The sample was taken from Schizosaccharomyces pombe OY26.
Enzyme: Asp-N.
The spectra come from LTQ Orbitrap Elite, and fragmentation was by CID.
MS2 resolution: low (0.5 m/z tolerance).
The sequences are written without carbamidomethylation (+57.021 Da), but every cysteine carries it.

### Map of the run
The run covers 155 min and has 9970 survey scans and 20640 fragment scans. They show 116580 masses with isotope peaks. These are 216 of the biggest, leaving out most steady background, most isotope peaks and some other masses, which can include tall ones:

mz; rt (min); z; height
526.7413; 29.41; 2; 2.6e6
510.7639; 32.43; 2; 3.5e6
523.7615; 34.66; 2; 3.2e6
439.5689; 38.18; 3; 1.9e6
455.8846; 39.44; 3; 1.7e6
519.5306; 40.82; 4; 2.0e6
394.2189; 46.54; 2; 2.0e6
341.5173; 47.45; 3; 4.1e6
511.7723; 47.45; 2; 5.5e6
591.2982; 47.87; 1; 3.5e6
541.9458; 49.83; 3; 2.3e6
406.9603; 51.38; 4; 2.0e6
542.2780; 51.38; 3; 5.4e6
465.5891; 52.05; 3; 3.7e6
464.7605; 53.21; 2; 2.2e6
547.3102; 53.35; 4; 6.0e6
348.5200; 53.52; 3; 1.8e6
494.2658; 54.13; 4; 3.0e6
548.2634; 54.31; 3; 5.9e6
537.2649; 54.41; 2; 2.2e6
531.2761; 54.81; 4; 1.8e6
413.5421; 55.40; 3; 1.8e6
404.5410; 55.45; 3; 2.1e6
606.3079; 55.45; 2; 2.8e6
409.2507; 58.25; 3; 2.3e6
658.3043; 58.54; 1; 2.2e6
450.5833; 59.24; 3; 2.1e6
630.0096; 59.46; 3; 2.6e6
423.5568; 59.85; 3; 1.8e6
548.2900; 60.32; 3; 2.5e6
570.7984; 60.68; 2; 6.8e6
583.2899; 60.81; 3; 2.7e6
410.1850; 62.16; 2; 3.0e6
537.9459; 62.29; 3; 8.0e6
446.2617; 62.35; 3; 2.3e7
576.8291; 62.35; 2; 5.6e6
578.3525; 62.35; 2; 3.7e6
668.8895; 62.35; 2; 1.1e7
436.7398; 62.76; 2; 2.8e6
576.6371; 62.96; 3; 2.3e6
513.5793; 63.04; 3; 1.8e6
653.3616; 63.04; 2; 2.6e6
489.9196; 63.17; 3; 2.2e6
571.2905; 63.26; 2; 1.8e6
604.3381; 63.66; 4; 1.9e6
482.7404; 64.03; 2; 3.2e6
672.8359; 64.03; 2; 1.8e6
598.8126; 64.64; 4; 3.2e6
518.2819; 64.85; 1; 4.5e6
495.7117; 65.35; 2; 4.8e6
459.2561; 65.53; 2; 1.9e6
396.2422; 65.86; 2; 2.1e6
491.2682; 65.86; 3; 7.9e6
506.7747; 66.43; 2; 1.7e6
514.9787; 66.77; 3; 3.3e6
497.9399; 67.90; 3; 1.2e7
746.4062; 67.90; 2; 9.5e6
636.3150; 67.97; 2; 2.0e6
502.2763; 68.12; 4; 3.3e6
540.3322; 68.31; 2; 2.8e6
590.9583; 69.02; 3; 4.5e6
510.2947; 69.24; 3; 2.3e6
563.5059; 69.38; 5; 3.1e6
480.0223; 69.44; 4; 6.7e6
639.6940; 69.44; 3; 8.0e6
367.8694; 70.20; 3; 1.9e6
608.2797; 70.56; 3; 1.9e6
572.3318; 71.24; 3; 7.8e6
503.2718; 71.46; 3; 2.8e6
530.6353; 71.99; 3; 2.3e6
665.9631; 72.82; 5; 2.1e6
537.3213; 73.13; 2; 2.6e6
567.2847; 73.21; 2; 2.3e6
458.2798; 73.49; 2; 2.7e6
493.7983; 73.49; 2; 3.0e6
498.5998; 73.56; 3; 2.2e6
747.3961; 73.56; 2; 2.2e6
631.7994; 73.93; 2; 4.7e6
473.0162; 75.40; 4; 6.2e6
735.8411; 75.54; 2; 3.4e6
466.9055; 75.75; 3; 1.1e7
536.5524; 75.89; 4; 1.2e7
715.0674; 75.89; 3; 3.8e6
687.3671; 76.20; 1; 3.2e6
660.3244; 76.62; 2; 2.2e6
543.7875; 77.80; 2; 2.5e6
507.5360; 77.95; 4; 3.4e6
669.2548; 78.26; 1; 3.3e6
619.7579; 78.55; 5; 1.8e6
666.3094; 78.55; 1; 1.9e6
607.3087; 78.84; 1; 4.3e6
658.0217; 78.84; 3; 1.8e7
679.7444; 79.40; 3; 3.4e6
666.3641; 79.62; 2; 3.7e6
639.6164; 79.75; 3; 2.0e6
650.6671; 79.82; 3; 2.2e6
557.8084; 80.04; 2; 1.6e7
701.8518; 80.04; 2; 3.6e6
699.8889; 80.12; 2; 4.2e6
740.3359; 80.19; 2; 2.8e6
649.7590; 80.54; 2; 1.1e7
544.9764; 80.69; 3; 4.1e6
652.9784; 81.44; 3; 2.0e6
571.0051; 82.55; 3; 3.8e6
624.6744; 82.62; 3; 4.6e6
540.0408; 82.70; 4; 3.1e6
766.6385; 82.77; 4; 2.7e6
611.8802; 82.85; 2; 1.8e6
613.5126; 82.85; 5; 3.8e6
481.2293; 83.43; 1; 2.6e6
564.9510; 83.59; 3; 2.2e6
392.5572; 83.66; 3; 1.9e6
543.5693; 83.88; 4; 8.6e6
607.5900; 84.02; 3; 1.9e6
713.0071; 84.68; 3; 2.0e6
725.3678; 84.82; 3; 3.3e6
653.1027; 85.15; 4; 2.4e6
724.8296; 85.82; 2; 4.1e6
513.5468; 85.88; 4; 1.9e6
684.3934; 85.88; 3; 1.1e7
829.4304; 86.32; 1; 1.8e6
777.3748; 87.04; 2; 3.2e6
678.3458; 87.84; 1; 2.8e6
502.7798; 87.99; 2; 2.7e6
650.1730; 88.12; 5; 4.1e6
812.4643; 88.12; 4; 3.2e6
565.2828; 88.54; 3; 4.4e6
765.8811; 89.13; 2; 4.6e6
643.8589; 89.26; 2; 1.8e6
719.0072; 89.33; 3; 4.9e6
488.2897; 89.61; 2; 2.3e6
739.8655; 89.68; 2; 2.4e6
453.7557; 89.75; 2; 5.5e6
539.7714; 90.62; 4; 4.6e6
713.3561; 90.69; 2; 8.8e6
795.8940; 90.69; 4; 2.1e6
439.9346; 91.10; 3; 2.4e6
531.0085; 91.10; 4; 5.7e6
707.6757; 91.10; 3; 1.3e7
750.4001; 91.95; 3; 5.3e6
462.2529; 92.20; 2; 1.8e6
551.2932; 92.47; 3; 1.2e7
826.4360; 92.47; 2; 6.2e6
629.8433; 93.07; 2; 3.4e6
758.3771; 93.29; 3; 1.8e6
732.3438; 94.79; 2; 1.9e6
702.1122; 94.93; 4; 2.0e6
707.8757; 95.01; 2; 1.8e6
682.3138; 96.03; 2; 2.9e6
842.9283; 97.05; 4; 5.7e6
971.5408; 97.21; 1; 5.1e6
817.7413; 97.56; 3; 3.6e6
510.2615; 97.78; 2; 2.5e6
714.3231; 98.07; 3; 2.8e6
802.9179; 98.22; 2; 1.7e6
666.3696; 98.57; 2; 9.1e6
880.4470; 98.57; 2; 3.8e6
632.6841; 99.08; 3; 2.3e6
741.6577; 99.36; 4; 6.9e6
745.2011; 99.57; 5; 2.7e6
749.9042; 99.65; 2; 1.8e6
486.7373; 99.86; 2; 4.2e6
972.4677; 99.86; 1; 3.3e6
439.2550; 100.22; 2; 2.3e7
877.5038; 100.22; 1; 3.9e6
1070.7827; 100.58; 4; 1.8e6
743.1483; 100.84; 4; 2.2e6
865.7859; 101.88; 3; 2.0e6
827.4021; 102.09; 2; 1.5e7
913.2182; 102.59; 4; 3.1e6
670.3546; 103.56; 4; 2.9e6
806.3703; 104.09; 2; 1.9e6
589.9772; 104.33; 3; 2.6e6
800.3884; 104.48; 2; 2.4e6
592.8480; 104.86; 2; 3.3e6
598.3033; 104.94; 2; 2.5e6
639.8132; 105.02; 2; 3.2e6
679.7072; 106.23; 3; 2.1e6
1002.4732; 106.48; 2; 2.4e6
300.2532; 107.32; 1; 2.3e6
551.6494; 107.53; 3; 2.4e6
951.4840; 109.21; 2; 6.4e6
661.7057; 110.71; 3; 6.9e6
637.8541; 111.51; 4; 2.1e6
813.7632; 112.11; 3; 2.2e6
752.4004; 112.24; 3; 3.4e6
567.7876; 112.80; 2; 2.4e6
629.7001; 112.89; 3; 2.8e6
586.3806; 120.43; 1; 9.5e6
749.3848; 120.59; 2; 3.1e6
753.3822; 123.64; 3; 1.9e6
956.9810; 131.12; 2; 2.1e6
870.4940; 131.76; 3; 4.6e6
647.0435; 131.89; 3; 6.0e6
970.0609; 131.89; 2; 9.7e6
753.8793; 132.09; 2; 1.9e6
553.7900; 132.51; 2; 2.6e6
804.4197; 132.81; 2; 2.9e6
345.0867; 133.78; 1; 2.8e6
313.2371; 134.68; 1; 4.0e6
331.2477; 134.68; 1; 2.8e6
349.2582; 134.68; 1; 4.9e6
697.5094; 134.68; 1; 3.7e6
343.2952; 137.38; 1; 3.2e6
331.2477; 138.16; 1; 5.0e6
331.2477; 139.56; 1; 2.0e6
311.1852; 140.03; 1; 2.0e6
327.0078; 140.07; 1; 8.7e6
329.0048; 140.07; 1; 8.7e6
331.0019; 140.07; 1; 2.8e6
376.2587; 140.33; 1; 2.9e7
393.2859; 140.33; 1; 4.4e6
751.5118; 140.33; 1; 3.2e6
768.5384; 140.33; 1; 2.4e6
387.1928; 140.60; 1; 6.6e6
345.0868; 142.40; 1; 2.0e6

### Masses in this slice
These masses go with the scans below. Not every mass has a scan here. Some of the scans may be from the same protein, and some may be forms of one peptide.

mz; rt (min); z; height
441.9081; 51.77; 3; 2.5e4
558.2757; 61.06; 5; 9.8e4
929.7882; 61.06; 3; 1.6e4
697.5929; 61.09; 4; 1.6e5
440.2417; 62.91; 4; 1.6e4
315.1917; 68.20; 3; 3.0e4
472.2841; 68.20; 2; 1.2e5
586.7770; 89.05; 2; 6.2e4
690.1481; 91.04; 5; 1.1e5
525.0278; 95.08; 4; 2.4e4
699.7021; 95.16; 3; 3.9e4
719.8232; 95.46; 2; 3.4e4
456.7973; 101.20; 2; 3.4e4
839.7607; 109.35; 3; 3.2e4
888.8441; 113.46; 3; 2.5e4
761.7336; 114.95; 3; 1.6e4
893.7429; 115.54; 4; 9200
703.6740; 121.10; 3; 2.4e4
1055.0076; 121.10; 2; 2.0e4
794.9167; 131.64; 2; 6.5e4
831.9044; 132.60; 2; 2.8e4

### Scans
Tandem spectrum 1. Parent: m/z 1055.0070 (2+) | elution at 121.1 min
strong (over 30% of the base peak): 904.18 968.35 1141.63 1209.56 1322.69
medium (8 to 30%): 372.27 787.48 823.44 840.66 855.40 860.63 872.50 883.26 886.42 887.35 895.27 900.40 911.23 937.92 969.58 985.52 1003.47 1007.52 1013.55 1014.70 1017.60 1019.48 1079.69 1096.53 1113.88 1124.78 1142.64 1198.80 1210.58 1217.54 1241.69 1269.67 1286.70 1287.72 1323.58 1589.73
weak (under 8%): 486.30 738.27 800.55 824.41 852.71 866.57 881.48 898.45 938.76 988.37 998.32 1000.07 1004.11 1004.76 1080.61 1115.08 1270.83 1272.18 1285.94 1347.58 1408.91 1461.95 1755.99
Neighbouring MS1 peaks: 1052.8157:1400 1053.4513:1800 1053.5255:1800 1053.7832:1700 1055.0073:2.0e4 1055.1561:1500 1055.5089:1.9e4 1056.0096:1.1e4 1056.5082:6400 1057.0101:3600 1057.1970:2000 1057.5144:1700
Fragment ions: {"904.18": "y17++", "968.35": "y10", "1322.69": "y13", "1141.63": "b9", "1209.56": "y12", "787.48": "b6", "1323.58": "y13 isotope", "823.44": "y8-NH3", "985.52": "a8", "1013.55": "b8", "1017.60": "b18++", "1210.58": "y12 isotope", "1096.53": "y11", "1142.64": "b9 isotope", "911.23": "y9", "886.42": "b16++", "900.40": "b7", "1241.69": "a11", "1198.80": "b10", "372.27": "b3-H2O", "860.63": "y16++", "1269.67": "b11", "883.26": "b7-NH3", "1014.70": "b8 isotope", "1589.73": "y15-NH3", "872.50": "a7", "824.41": "y8-NH3 isotope", "1270.83": "b11 isotope", "486.30": "b4-NH3", "1408.91": "b12-NH3"}
ID: [+42.0106]-MESLQRLLQGARMGTGMMG - 99%

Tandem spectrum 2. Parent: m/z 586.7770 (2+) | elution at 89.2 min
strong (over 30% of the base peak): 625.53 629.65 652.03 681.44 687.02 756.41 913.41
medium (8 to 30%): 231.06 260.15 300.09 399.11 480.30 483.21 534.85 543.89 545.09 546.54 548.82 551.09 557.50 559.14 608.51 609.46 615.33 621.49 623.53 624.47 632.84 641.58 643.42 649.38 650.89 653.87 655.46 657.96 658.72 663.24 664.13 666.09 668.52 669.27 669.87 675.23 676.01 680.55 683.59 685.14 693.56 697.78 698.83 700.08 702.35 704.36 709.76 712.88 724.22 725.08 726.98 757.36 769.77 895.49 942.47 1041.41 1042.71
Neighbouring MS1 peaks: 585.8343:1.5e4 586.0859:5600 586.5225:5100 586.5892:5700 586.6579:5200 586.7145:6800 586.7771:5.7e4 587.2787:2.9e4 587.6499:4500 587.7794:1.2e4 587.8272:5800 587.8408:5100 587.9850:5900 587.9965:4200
Fragment ions: {"756.41": "y6", "913.41": "b8", "260.15": "y2", "1041.41": "b9", "609.46": "y5", "399.11": "b4-H2O", "757.36": "y6 isotope", "675.23": "b6-H2O", "300.09": "b3-H2O", "480.30": "y4", "942.47": "y8", "231.06": "b2"}
ID: DDSVFEGYKI - 99%

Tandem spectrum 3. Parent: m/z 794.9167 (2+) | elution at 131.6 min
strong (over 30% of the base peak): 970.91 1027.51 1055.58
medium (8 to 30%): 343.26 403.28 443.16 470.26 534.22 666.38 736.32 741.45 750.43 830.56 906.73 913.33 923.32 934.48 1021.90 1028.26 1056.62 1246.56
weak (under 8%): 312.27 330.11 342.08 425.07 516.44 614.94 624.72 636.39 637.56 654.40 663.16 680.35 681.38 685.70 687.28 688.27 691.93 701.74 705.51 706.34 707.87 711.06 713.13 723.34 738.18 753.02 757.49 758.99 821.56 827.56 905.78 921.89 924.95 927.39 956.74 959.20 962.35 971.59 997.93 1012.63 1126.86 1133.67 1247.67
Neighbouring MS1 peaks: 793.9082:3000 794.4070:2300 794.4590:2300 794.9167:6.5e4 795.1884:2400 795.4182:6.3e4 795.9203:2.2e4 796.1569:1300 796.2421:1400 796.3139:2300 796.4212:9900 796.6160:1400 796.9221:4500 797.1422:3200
Fragment ions: {"1055.58": "y9", "923.32": "b8", "1246.56": "b11", "534.22": "b5", "666.38": "y6", "1056.62": "y9 isotope", "343.26": "y3", "1247.67": "b11 isotope"}
ID: DASFIPYEPIIPLN - 90%

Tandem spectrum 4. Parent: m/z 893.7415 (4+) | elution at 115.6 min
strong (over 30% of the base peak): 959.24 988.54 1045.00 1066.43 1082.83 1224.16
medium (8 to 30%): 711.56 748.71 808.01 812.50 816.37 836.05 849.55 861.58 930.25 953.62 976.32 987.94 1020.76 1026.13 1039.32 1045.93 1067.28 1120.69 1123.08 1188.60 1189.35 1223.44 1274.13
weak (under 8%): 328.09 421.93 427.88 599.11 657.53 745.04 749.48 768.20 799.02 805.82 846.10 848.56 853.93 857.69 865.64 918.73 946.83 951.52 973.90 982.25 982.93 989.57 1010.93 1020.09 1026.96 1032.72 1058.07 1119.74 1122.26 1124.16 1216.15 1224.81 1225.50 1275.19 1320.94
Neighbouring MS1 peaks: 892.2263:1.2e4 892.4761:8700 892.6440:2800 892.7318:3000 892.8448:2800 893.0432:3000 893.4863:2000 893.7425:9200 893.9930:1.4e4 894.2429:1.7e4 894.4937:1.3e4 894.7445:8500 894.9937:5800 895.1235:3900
Fragment ions: {"1045.00": "y29+++", "1066.43": "y19++", "959.24": "y26+++", "1224.16": "y22++", "1026.13": "b20++", "816.37": "y22+++", "1123.08": "y20++", "953.62": "y17++", "987.94": "y27+++", "849.55": "y23+++", "1188.60": "y21++", "861.58": "y15++", "930.25": "y25+++", "1120.69": "y10-NH3", "328.09": "b3"}
ID: DVLLGLSSNQVAMIPQALLSPMRPVLRPNEKAN - 90%

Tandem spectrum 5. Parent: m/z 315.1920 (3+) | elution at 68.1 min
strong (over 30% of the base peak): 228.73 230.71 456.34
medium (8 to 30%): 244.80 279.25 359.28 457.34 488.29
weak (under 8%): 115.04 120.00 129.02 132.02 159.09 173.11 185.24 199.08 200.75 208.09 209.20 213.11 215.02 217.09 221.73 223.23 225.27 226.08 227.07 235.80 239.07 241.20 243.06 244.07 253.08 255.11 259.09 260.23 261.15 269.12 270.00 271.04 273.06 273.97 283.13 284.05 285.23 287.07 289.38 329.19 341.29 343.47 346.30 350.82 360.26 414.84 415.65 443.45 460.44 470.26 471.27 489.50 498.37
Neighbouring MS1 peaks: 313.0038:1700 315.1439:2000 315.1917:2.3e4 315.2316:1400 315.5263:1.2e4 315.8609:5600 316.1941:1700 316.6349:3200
Fragment ions: {"228.73": "y4++", "456.34": "y4", "488.29": "b4", "359.28": "y3", "457.34": "y4 isotope", "244.80": "b4++", "360.26": "y3 isotope", "260.23": "y2", "120.00": "F immonium"}
ID: DKPFPVKL - 99%

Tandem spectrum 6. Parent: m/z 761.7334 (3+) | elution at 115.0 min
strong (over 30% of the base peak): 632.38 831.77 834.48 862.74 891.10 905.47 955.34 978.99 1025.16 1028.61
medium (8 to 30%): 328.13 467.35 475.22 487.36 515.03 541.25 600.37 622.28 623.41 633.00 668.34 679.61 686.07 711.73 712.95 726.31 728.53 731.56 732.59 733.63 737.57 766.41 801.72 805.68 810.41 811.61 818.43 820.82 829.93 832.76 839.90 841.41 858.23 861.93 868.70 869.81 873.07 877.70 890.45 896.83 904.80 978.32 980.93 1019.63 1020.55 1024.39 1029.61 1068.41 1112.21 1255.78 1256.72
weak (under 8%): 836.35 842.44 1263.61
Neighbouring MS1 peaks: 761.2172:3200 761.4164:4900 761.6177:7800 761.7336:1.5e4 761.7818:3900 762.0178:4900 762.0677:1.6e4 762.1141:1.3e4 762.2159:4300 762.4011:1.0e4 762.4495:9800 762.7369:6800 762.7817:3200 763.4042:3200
Fragment ions: {"905.47": "y16++", "831.77": "y15++", "978.99": "y17++", "632.38": "y11++", "766.41": "y14++", "810.41": "b7", "622.28": "b5", "1020.55": "b9", "328.13": "b3", "467.35": "y4", "737.57": "y13++", "475.22": "b4", "1263.61": "y11"}
ID: DIVFFMGPIPEIREATPITH - 90%

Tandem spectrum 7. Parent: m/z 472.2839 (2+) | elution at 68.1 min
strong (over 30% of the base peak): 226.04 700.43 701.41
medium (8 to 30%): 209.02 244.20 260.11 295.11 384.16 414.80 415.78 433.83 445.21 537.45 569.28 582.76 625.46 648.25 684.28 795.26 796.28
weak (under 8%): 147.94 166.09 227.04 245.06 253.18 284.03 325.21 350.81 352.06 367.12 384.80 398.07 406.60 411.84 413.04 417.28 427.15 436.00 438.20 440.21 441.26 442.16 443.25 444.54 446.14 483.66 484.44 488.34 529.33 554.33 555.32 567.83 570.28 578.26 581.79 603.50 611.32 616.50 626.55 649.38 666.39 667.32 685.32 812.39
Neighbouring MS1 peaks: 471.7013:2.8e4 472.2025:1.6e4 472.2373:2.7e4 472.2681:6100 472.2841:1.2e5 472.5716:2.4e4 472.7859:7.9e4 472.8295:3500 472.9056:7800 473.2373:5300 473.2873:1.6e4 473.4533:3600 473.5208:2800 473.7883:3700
Fragment ions: {"700.43": "y6", "226.04": "b2-H2O", "701.41": "y6 isotope", "414.80": "y7++", "795.26": "b7-NH3", "684.28": "b6", "796.28": "b7-NH3 isotope", "244.20": "b2", "260.11": "y2", "685.32": "b6 isotope", "812.39": "b7", "488.34": "b4", "666.39": "b6-H2O"}
ID: DKPFPVKL - 99%

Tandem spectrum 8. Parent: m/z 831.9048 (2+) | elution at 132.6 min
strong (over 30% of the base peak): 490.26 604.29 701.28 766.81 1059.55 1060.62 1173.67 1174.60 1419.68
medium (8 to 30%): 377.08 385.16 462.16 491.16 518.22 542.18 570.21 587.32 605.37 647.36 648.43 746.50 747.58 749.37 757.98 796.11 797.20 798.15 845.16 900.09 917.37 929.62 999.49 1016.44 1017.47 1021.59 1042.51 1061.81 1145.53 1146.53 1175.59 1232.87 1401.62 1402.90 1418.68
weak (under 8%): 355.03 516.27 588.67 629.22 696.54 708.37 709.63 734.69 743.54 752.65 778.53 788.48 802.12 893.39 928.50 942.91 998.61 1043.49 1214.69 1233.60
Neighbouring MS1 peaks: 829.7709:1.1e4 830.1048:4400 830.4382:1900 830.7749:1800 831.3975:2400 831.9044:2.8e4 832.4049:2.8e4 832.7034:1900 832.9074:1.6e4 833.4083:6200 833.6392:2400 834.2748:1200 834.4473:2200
Fragment ions: {"1059.55": "y9", "1060.62": "y9 isotope", "1173.67": "y10", "1174.60": "y10 isotope", "701.28": "b6", "604.29": "b5", "490.26": "b4", "1016.44": "b9", "1418.68": "b12", "647.36": "y5", "377.08": "b3", "1145.53": "b10", "1146.53": "b10 isotope", "999.49": "b9-NH3", "491.16": "b4 isotope", "462.16": "a4", "587.32": "b5-NH3", "917.37": "b8", "746.50": "y6", "648.43": "y5 isotope", "518.22": "y4", "1401.62": "b12-NH3", "1214.69": "b11-H2O", "998.61": "b9-H2O"}
ID: DFNINPESVESWLL - 99%

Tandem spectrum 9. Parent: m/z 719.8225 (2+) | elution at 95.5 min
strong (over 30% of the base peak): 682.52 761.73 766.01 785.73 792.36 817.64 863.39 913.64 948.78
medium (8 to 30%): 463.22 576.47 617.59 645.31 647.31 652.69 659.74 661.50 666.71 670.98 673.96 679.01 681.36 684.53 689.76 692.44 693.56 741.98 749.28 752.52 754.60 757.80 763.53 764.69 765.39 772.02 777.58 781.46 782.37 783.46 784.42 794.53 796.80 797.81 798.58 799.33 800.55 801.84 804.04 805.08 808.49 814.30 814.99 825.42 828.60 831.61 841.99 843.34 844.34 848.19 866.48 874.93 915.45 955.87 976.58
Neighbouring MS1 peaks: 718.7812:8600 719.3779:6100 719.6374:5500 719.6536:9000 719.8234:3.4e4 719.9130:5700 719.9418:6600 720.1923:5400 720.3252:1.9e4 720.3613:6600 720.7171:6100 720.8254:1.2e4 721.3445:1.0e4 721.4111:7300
Fragment ions: {"682.52": "b13++", "792.36": "y8", "863.39": "y9", "647.31": "b6", "976.58": "y10", "645.31": "y7", "576.47": "b5", "463.22": "b4"}
ID: DEFALAFHGGGNFG - 90%

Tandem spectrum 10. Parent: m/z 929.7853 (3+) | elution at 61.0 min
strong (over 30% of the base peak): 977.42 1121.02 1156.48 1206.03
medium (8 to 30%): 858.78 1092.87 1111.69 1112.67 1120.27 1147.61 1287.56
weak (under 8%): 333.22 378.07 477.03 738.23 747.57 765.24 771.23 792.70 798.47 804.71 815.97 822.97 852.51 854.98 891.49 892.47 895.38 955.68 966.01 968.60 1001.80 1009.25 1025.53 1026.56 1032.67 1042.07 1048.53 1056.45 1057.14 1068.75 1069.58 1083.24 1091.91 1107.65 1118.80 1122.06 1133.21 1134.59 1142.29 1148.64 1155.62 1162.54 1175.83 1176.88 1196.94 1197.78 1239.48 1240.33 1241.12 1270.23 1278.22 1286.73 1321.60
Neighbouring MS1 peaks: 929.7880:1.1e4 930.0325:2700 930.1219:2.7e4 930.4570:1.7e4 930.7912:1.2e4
Fragment ions: {"1156.48": "y20++", "1121.02": "y19++", "1206.03": "y21++", "977.42": "y16++", "858.78": "y22+++", "1287.56": "y22++", "1111.69": "y19-H2O++", "1175.83": "b21++", "378.07": "b3", "738.23": "y5", "1025.53": "b19++"}
ID: DVYVAGTEPAYARGRNSLEYHQYK - 90%

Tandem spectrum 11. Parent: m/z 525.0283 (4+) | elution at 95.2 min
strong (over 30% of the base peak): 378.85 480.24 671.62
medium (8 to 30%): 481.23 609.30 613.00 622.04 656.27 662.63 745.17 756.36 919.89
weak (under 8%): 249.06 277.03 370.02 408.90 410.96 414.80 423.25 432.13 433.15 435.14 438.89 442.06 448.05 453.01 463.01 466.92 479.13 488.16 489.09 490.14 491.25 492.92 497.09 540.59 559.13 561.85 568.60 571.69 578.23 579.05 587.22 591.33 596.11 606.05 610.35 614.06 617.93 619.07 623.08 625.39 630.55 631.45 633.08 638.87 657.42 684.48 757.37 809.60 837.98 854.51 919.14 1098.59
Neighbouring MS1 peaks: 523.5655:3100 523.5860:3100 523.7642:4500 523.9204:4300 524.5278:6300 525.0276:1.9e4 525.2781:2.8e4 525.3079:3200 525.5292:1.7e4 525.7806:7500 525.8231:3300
Compared with scan 2, the neutral mass is about 924.54 Da heavier. Recurring here: scan 2's y4, y5 and y6.
Fragment ions: {"671.62": "b12++", "378.85": "y6++", "480.24": "y4", "622.04": "b11++", "919.89": "b16++", "745.17": "b13++", "656.27": "b17+++ or a6", "613.00": "b11-H2O++ or y16-H2O+++", "609.30": "y5", "662.63": "b12-H2O++", "756.36": "y6", "481.23": "y4 isotope", "610.35": "y5 isotope", "757.37": "y6 isotope", "488.16": "b4", "591.33": "y5-H2O", "837.98": "b15++"}
ID: DKPFPVKLDDSVFEGYKI - 99%

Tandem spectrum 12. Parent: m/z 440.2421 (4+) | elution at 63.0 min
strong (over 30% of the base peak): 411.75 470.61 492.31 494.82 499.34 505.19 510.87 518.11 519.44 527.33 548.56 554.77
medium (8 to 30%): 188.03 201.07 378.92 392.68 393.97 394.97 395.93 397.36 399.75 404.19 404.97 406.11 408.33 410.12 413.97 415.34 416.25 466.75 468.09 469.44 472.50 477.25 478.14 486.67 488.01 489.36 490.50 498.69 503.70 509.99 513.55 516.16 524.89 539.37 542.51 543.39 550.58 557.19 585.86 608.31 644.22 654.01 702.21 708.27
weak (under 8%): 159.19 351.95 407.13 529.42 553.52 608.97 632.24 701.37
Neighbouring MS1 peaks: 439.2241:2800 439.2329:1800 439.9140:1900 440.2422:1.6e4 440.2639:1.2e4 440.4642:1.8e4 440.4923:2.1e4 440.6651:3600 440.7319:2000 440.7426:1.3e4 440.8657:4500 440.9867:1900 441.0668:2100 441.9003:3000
Fragment ions: none
ID: no confident match

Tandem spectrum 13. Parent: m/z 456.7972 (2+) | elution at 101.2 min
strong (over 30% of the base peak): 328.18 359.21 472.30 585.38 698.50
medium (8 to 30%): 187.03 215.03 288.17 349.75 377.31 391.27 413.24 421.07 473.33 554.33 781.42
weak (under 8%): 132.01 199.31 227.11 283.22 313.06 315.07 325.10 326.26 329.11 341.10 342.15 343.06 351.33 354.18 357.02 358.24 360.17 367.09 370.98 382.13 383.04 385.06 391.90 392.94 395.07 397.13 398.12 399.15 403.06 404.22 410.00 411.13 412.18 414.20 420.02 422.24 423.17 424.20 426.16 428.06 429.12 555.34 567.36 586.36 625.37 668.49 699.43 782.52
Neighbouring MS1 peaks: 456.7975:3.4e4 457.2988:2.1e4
Fragment ions: {"472.30": "y4", "328.18": "b3", "585.38": "y5", "698.50": "y6", "359.21": "y3", "215.03": "b2", "391.27": "b7++", "554.33": "b5", "187.03": "a2", "781.42": "b7", "413.24": "a4", "349.75": "y6++", "473.33": "y4 isotope", "288.17": "y2", "586.36": "y5 isotope", "625.37": "b6", "699.43": "y6 isotope", "782.52": "b7 isotope", "360.17": "y3 isotope", "423.17": "b4-H2O", "555.34": "b5 isotope", "132.01": "y1"}
ID: DVLILARL - 99%

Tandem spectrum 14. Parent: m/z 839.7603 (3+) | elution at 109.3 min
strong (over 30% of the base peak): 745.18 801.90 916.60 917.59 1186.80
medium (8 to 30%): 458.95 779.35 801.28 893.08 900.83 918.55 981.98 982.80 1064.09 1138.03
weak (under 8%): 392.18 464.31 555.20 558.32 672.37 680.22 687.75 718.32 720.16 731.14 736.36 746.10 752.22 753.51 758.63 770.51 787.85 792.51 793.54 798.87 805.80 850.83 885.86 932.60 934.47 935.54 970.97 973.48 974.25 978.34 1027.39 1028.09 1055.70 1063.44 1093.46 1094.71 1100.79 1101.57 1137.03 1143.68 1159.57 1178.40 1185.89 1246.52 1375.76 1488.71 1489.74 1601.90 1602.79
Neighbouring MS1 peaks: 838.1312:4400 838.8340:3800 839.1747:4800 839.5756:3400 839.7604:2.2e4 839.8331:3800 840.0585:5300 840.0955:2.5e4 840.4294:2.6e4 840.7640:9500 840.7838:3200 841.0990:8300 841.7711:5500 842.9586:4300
Fragment ions: {"916.60": "y8", "917.59": "y8 isotope", "745.18": "b12++", "458.95": "y8++", "900.83": "y16++", "981.98": "y17++", "801.28": "b13++ or y7-H2O", "793.54": "y14++", "1601.90": "b13", "1246.52": "b10", "718.32": "b5", "1602.79": "b13 isotope", "1159.57": "b9", "1143.68": "y10", "555.20": "b4", "392.18": "b3", "970.97": "b16++", "1488.71": "b12", "687.75": "b11++", "464.31": "y4"}
ID: DEFYYVDNISKNLPNQIFAVK - 99%

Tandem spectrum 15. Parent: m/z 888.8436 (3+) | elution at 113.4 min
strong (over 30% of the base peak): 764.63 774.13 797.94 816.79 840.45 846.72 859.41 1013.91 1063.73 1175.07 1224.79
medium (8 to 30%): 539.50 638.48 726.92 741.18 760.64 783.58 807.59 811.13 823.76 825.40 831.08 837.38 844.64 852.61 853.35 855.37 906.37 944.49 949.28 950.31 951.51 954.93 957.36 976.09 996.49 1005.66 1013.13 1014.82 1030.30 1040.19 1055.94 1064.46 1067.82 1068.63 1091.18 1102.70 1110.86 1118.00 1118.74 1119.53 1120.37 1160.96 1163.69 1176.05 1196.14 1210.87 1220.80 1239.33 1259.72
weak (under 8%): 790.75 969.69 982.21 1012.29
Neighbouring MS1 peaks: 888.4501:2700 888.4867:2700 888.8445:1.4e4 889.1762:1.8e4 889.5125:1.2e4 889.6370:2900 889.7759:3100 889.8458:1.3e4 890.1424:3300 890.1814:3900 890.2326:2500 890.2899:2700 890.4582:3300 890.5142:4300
Fragment ions: none
ID: unidentified

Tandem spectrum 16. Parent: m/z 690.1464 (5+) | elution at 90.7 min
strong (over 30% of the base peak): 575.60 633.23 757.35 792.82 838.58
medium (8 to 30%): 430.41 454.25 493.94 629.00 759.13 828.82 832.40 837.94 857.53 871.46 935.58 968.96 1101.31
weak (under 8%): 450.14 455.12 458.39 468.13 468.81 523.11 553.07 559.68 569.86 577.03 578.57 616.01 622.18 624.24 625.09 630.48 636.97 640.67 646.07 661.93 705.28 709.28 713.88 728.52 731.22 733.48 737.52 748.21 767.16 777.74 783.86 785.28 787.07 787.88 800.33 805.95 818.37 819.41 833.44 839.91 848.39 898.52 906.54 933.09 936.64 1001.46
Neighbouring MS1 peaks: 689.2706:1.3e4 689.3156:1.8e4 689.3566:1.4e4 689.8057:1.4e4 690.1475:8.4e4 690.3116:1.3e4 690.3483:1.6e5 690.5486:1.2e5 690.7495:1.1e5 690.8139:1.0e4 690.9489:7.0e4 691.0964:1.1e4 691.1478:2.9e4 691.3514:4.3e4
Fragment ions: none
ID: unknown

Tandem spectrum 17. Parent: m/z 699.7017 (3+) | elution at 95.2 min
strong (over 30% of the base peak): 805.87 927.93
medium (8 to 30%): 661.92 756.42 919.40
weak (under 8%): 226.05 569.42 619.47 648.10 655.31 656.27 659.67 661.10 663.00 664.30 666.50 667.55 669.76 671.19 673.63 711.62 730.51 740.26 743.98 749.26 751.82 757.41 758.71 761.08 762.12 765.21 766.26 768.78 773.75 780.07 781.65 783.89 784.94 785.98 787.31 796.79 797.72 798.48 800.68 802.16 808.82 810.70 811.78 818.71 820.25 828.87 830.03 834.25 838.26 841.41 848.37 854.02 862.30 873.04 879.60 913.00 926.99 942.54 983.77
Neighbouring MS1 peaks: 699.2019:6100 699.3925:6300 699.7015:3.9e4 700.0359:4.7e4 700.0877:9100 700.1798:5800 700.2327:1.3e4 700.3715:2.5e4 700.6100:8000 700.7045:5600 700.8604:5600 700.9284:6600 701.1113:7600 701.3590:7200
Fragment ions: {"927.93": "y16++", "805.87": "y14++", "919.40": "b16++", "756.42": "y6", "942.54": "y8", "757.41": "y6 isotope"}
ID: DKPFPVKLDDSVFEGYKI - 90%

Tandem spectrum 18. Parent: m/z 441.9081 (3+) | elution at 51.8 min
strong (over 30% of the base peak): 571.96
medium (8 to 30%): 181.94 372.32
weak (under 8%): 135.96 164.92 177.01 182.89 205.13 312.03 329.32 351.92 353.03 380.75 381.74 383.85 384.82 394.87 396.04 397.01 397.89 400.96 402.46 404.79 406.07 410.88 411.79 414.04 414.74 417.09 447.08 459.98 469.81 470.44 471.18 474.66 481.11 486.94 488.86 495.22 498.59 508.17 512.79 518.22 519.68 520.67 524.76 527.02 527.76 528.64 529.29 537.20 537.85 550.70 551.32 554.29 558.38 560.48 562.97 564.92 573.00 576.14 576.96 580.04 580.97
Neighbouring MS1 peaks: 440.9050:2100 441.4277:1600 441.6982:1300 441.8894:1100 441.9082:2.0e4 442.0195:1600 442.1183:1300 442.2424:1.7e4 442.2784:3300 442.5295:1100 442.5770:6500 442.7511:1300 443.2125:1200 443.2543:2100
Fragment ions: {"571.96": "b10++", "181.94": "y1", "372.32": "b4-H2O", "560.48": "y9++", "135.96": "Y immonium", "177.01": "a2"}
ID: GFGKKKVSYFY - 90%

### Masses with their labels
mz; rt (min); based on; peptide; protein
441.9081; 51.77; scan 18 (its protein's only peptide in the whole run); GFGKKKVSYFY; clr6 (rests on one peptide)
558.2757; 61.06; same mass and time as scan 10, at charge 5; DVYVAGTEPAYARGRNSLEYHQYK; pda1
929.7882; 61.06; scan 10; DVYVAGTEPAYARGRNSLEYHQYK; pda1
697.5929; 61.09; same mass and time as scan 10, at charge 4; DVYVAGTEPAYARGRNSLEYHQYK; pda1
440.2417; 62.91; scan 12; unlabelled; -
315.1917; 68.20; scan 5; DKPFPVKL; pda1
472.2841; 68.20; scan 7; DKPFPVKL; pda1
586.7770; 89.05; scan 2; DDSVFEGYKI; pda1
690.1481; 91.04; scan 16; unlabelled; -
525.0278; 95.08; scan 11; DKPFPVKLDDSVFEGYKI; pda1
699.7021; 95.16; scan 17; DKPFPVKLDDSVFEGYKI; pda1
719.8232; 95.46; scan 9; DEFALAFHGGGNFG; pvg1
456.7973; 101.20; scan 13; DVLILARL; pvg1
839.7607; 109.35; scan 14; DEFYYVDNISKNLPNQIFAVK; emc1
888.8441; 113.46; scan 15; unlabelled; -
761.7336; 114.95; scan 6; DIVFFMGPIPEIREATPITH; pvg1
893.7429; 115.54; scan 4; DVLLGLSSNQVAMIPQALLSPMRPVLRPNEKAN; emc1
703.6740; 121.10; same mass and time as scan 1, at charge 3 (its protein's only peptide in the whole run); [+42.0106]-MESLQRLLQGARMGTGMMG; rpn11 (rests on one peptide)
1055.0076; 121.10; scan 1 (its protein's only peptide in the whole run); [+42.0106]-MESLQRLLQGARMGTGMMG; rpn11 (rests on one peptide)
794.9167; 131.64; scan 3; DASFIPYEPIIPLN; emc1
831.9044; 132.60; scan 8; DFNINPESVESWLL; emc1

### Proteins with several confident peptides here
- Scans 2, 5, 7, 10, 11 and 17: 4 peptides of Pyruvate dehydrogenase E1 component subunit alpha, mitochondrial (pda1, Q10489). These scans cover residues 47-64 and 386-409 of its 409 residues.
- Scans 3, 4, 8 and 14: 4 peptides of ER membrane protein complex subunit 1 (emc1, O13981). These scans cover residues 464-477, 519-539 and 750-796 of its 885 residues.
- Scans 6, 9 and 13: 3 peptides of Pyruvyl transferase 1 (pvg1, Q9UT27). These scans cover residues 149-162 and 240-267 of its 401 residues.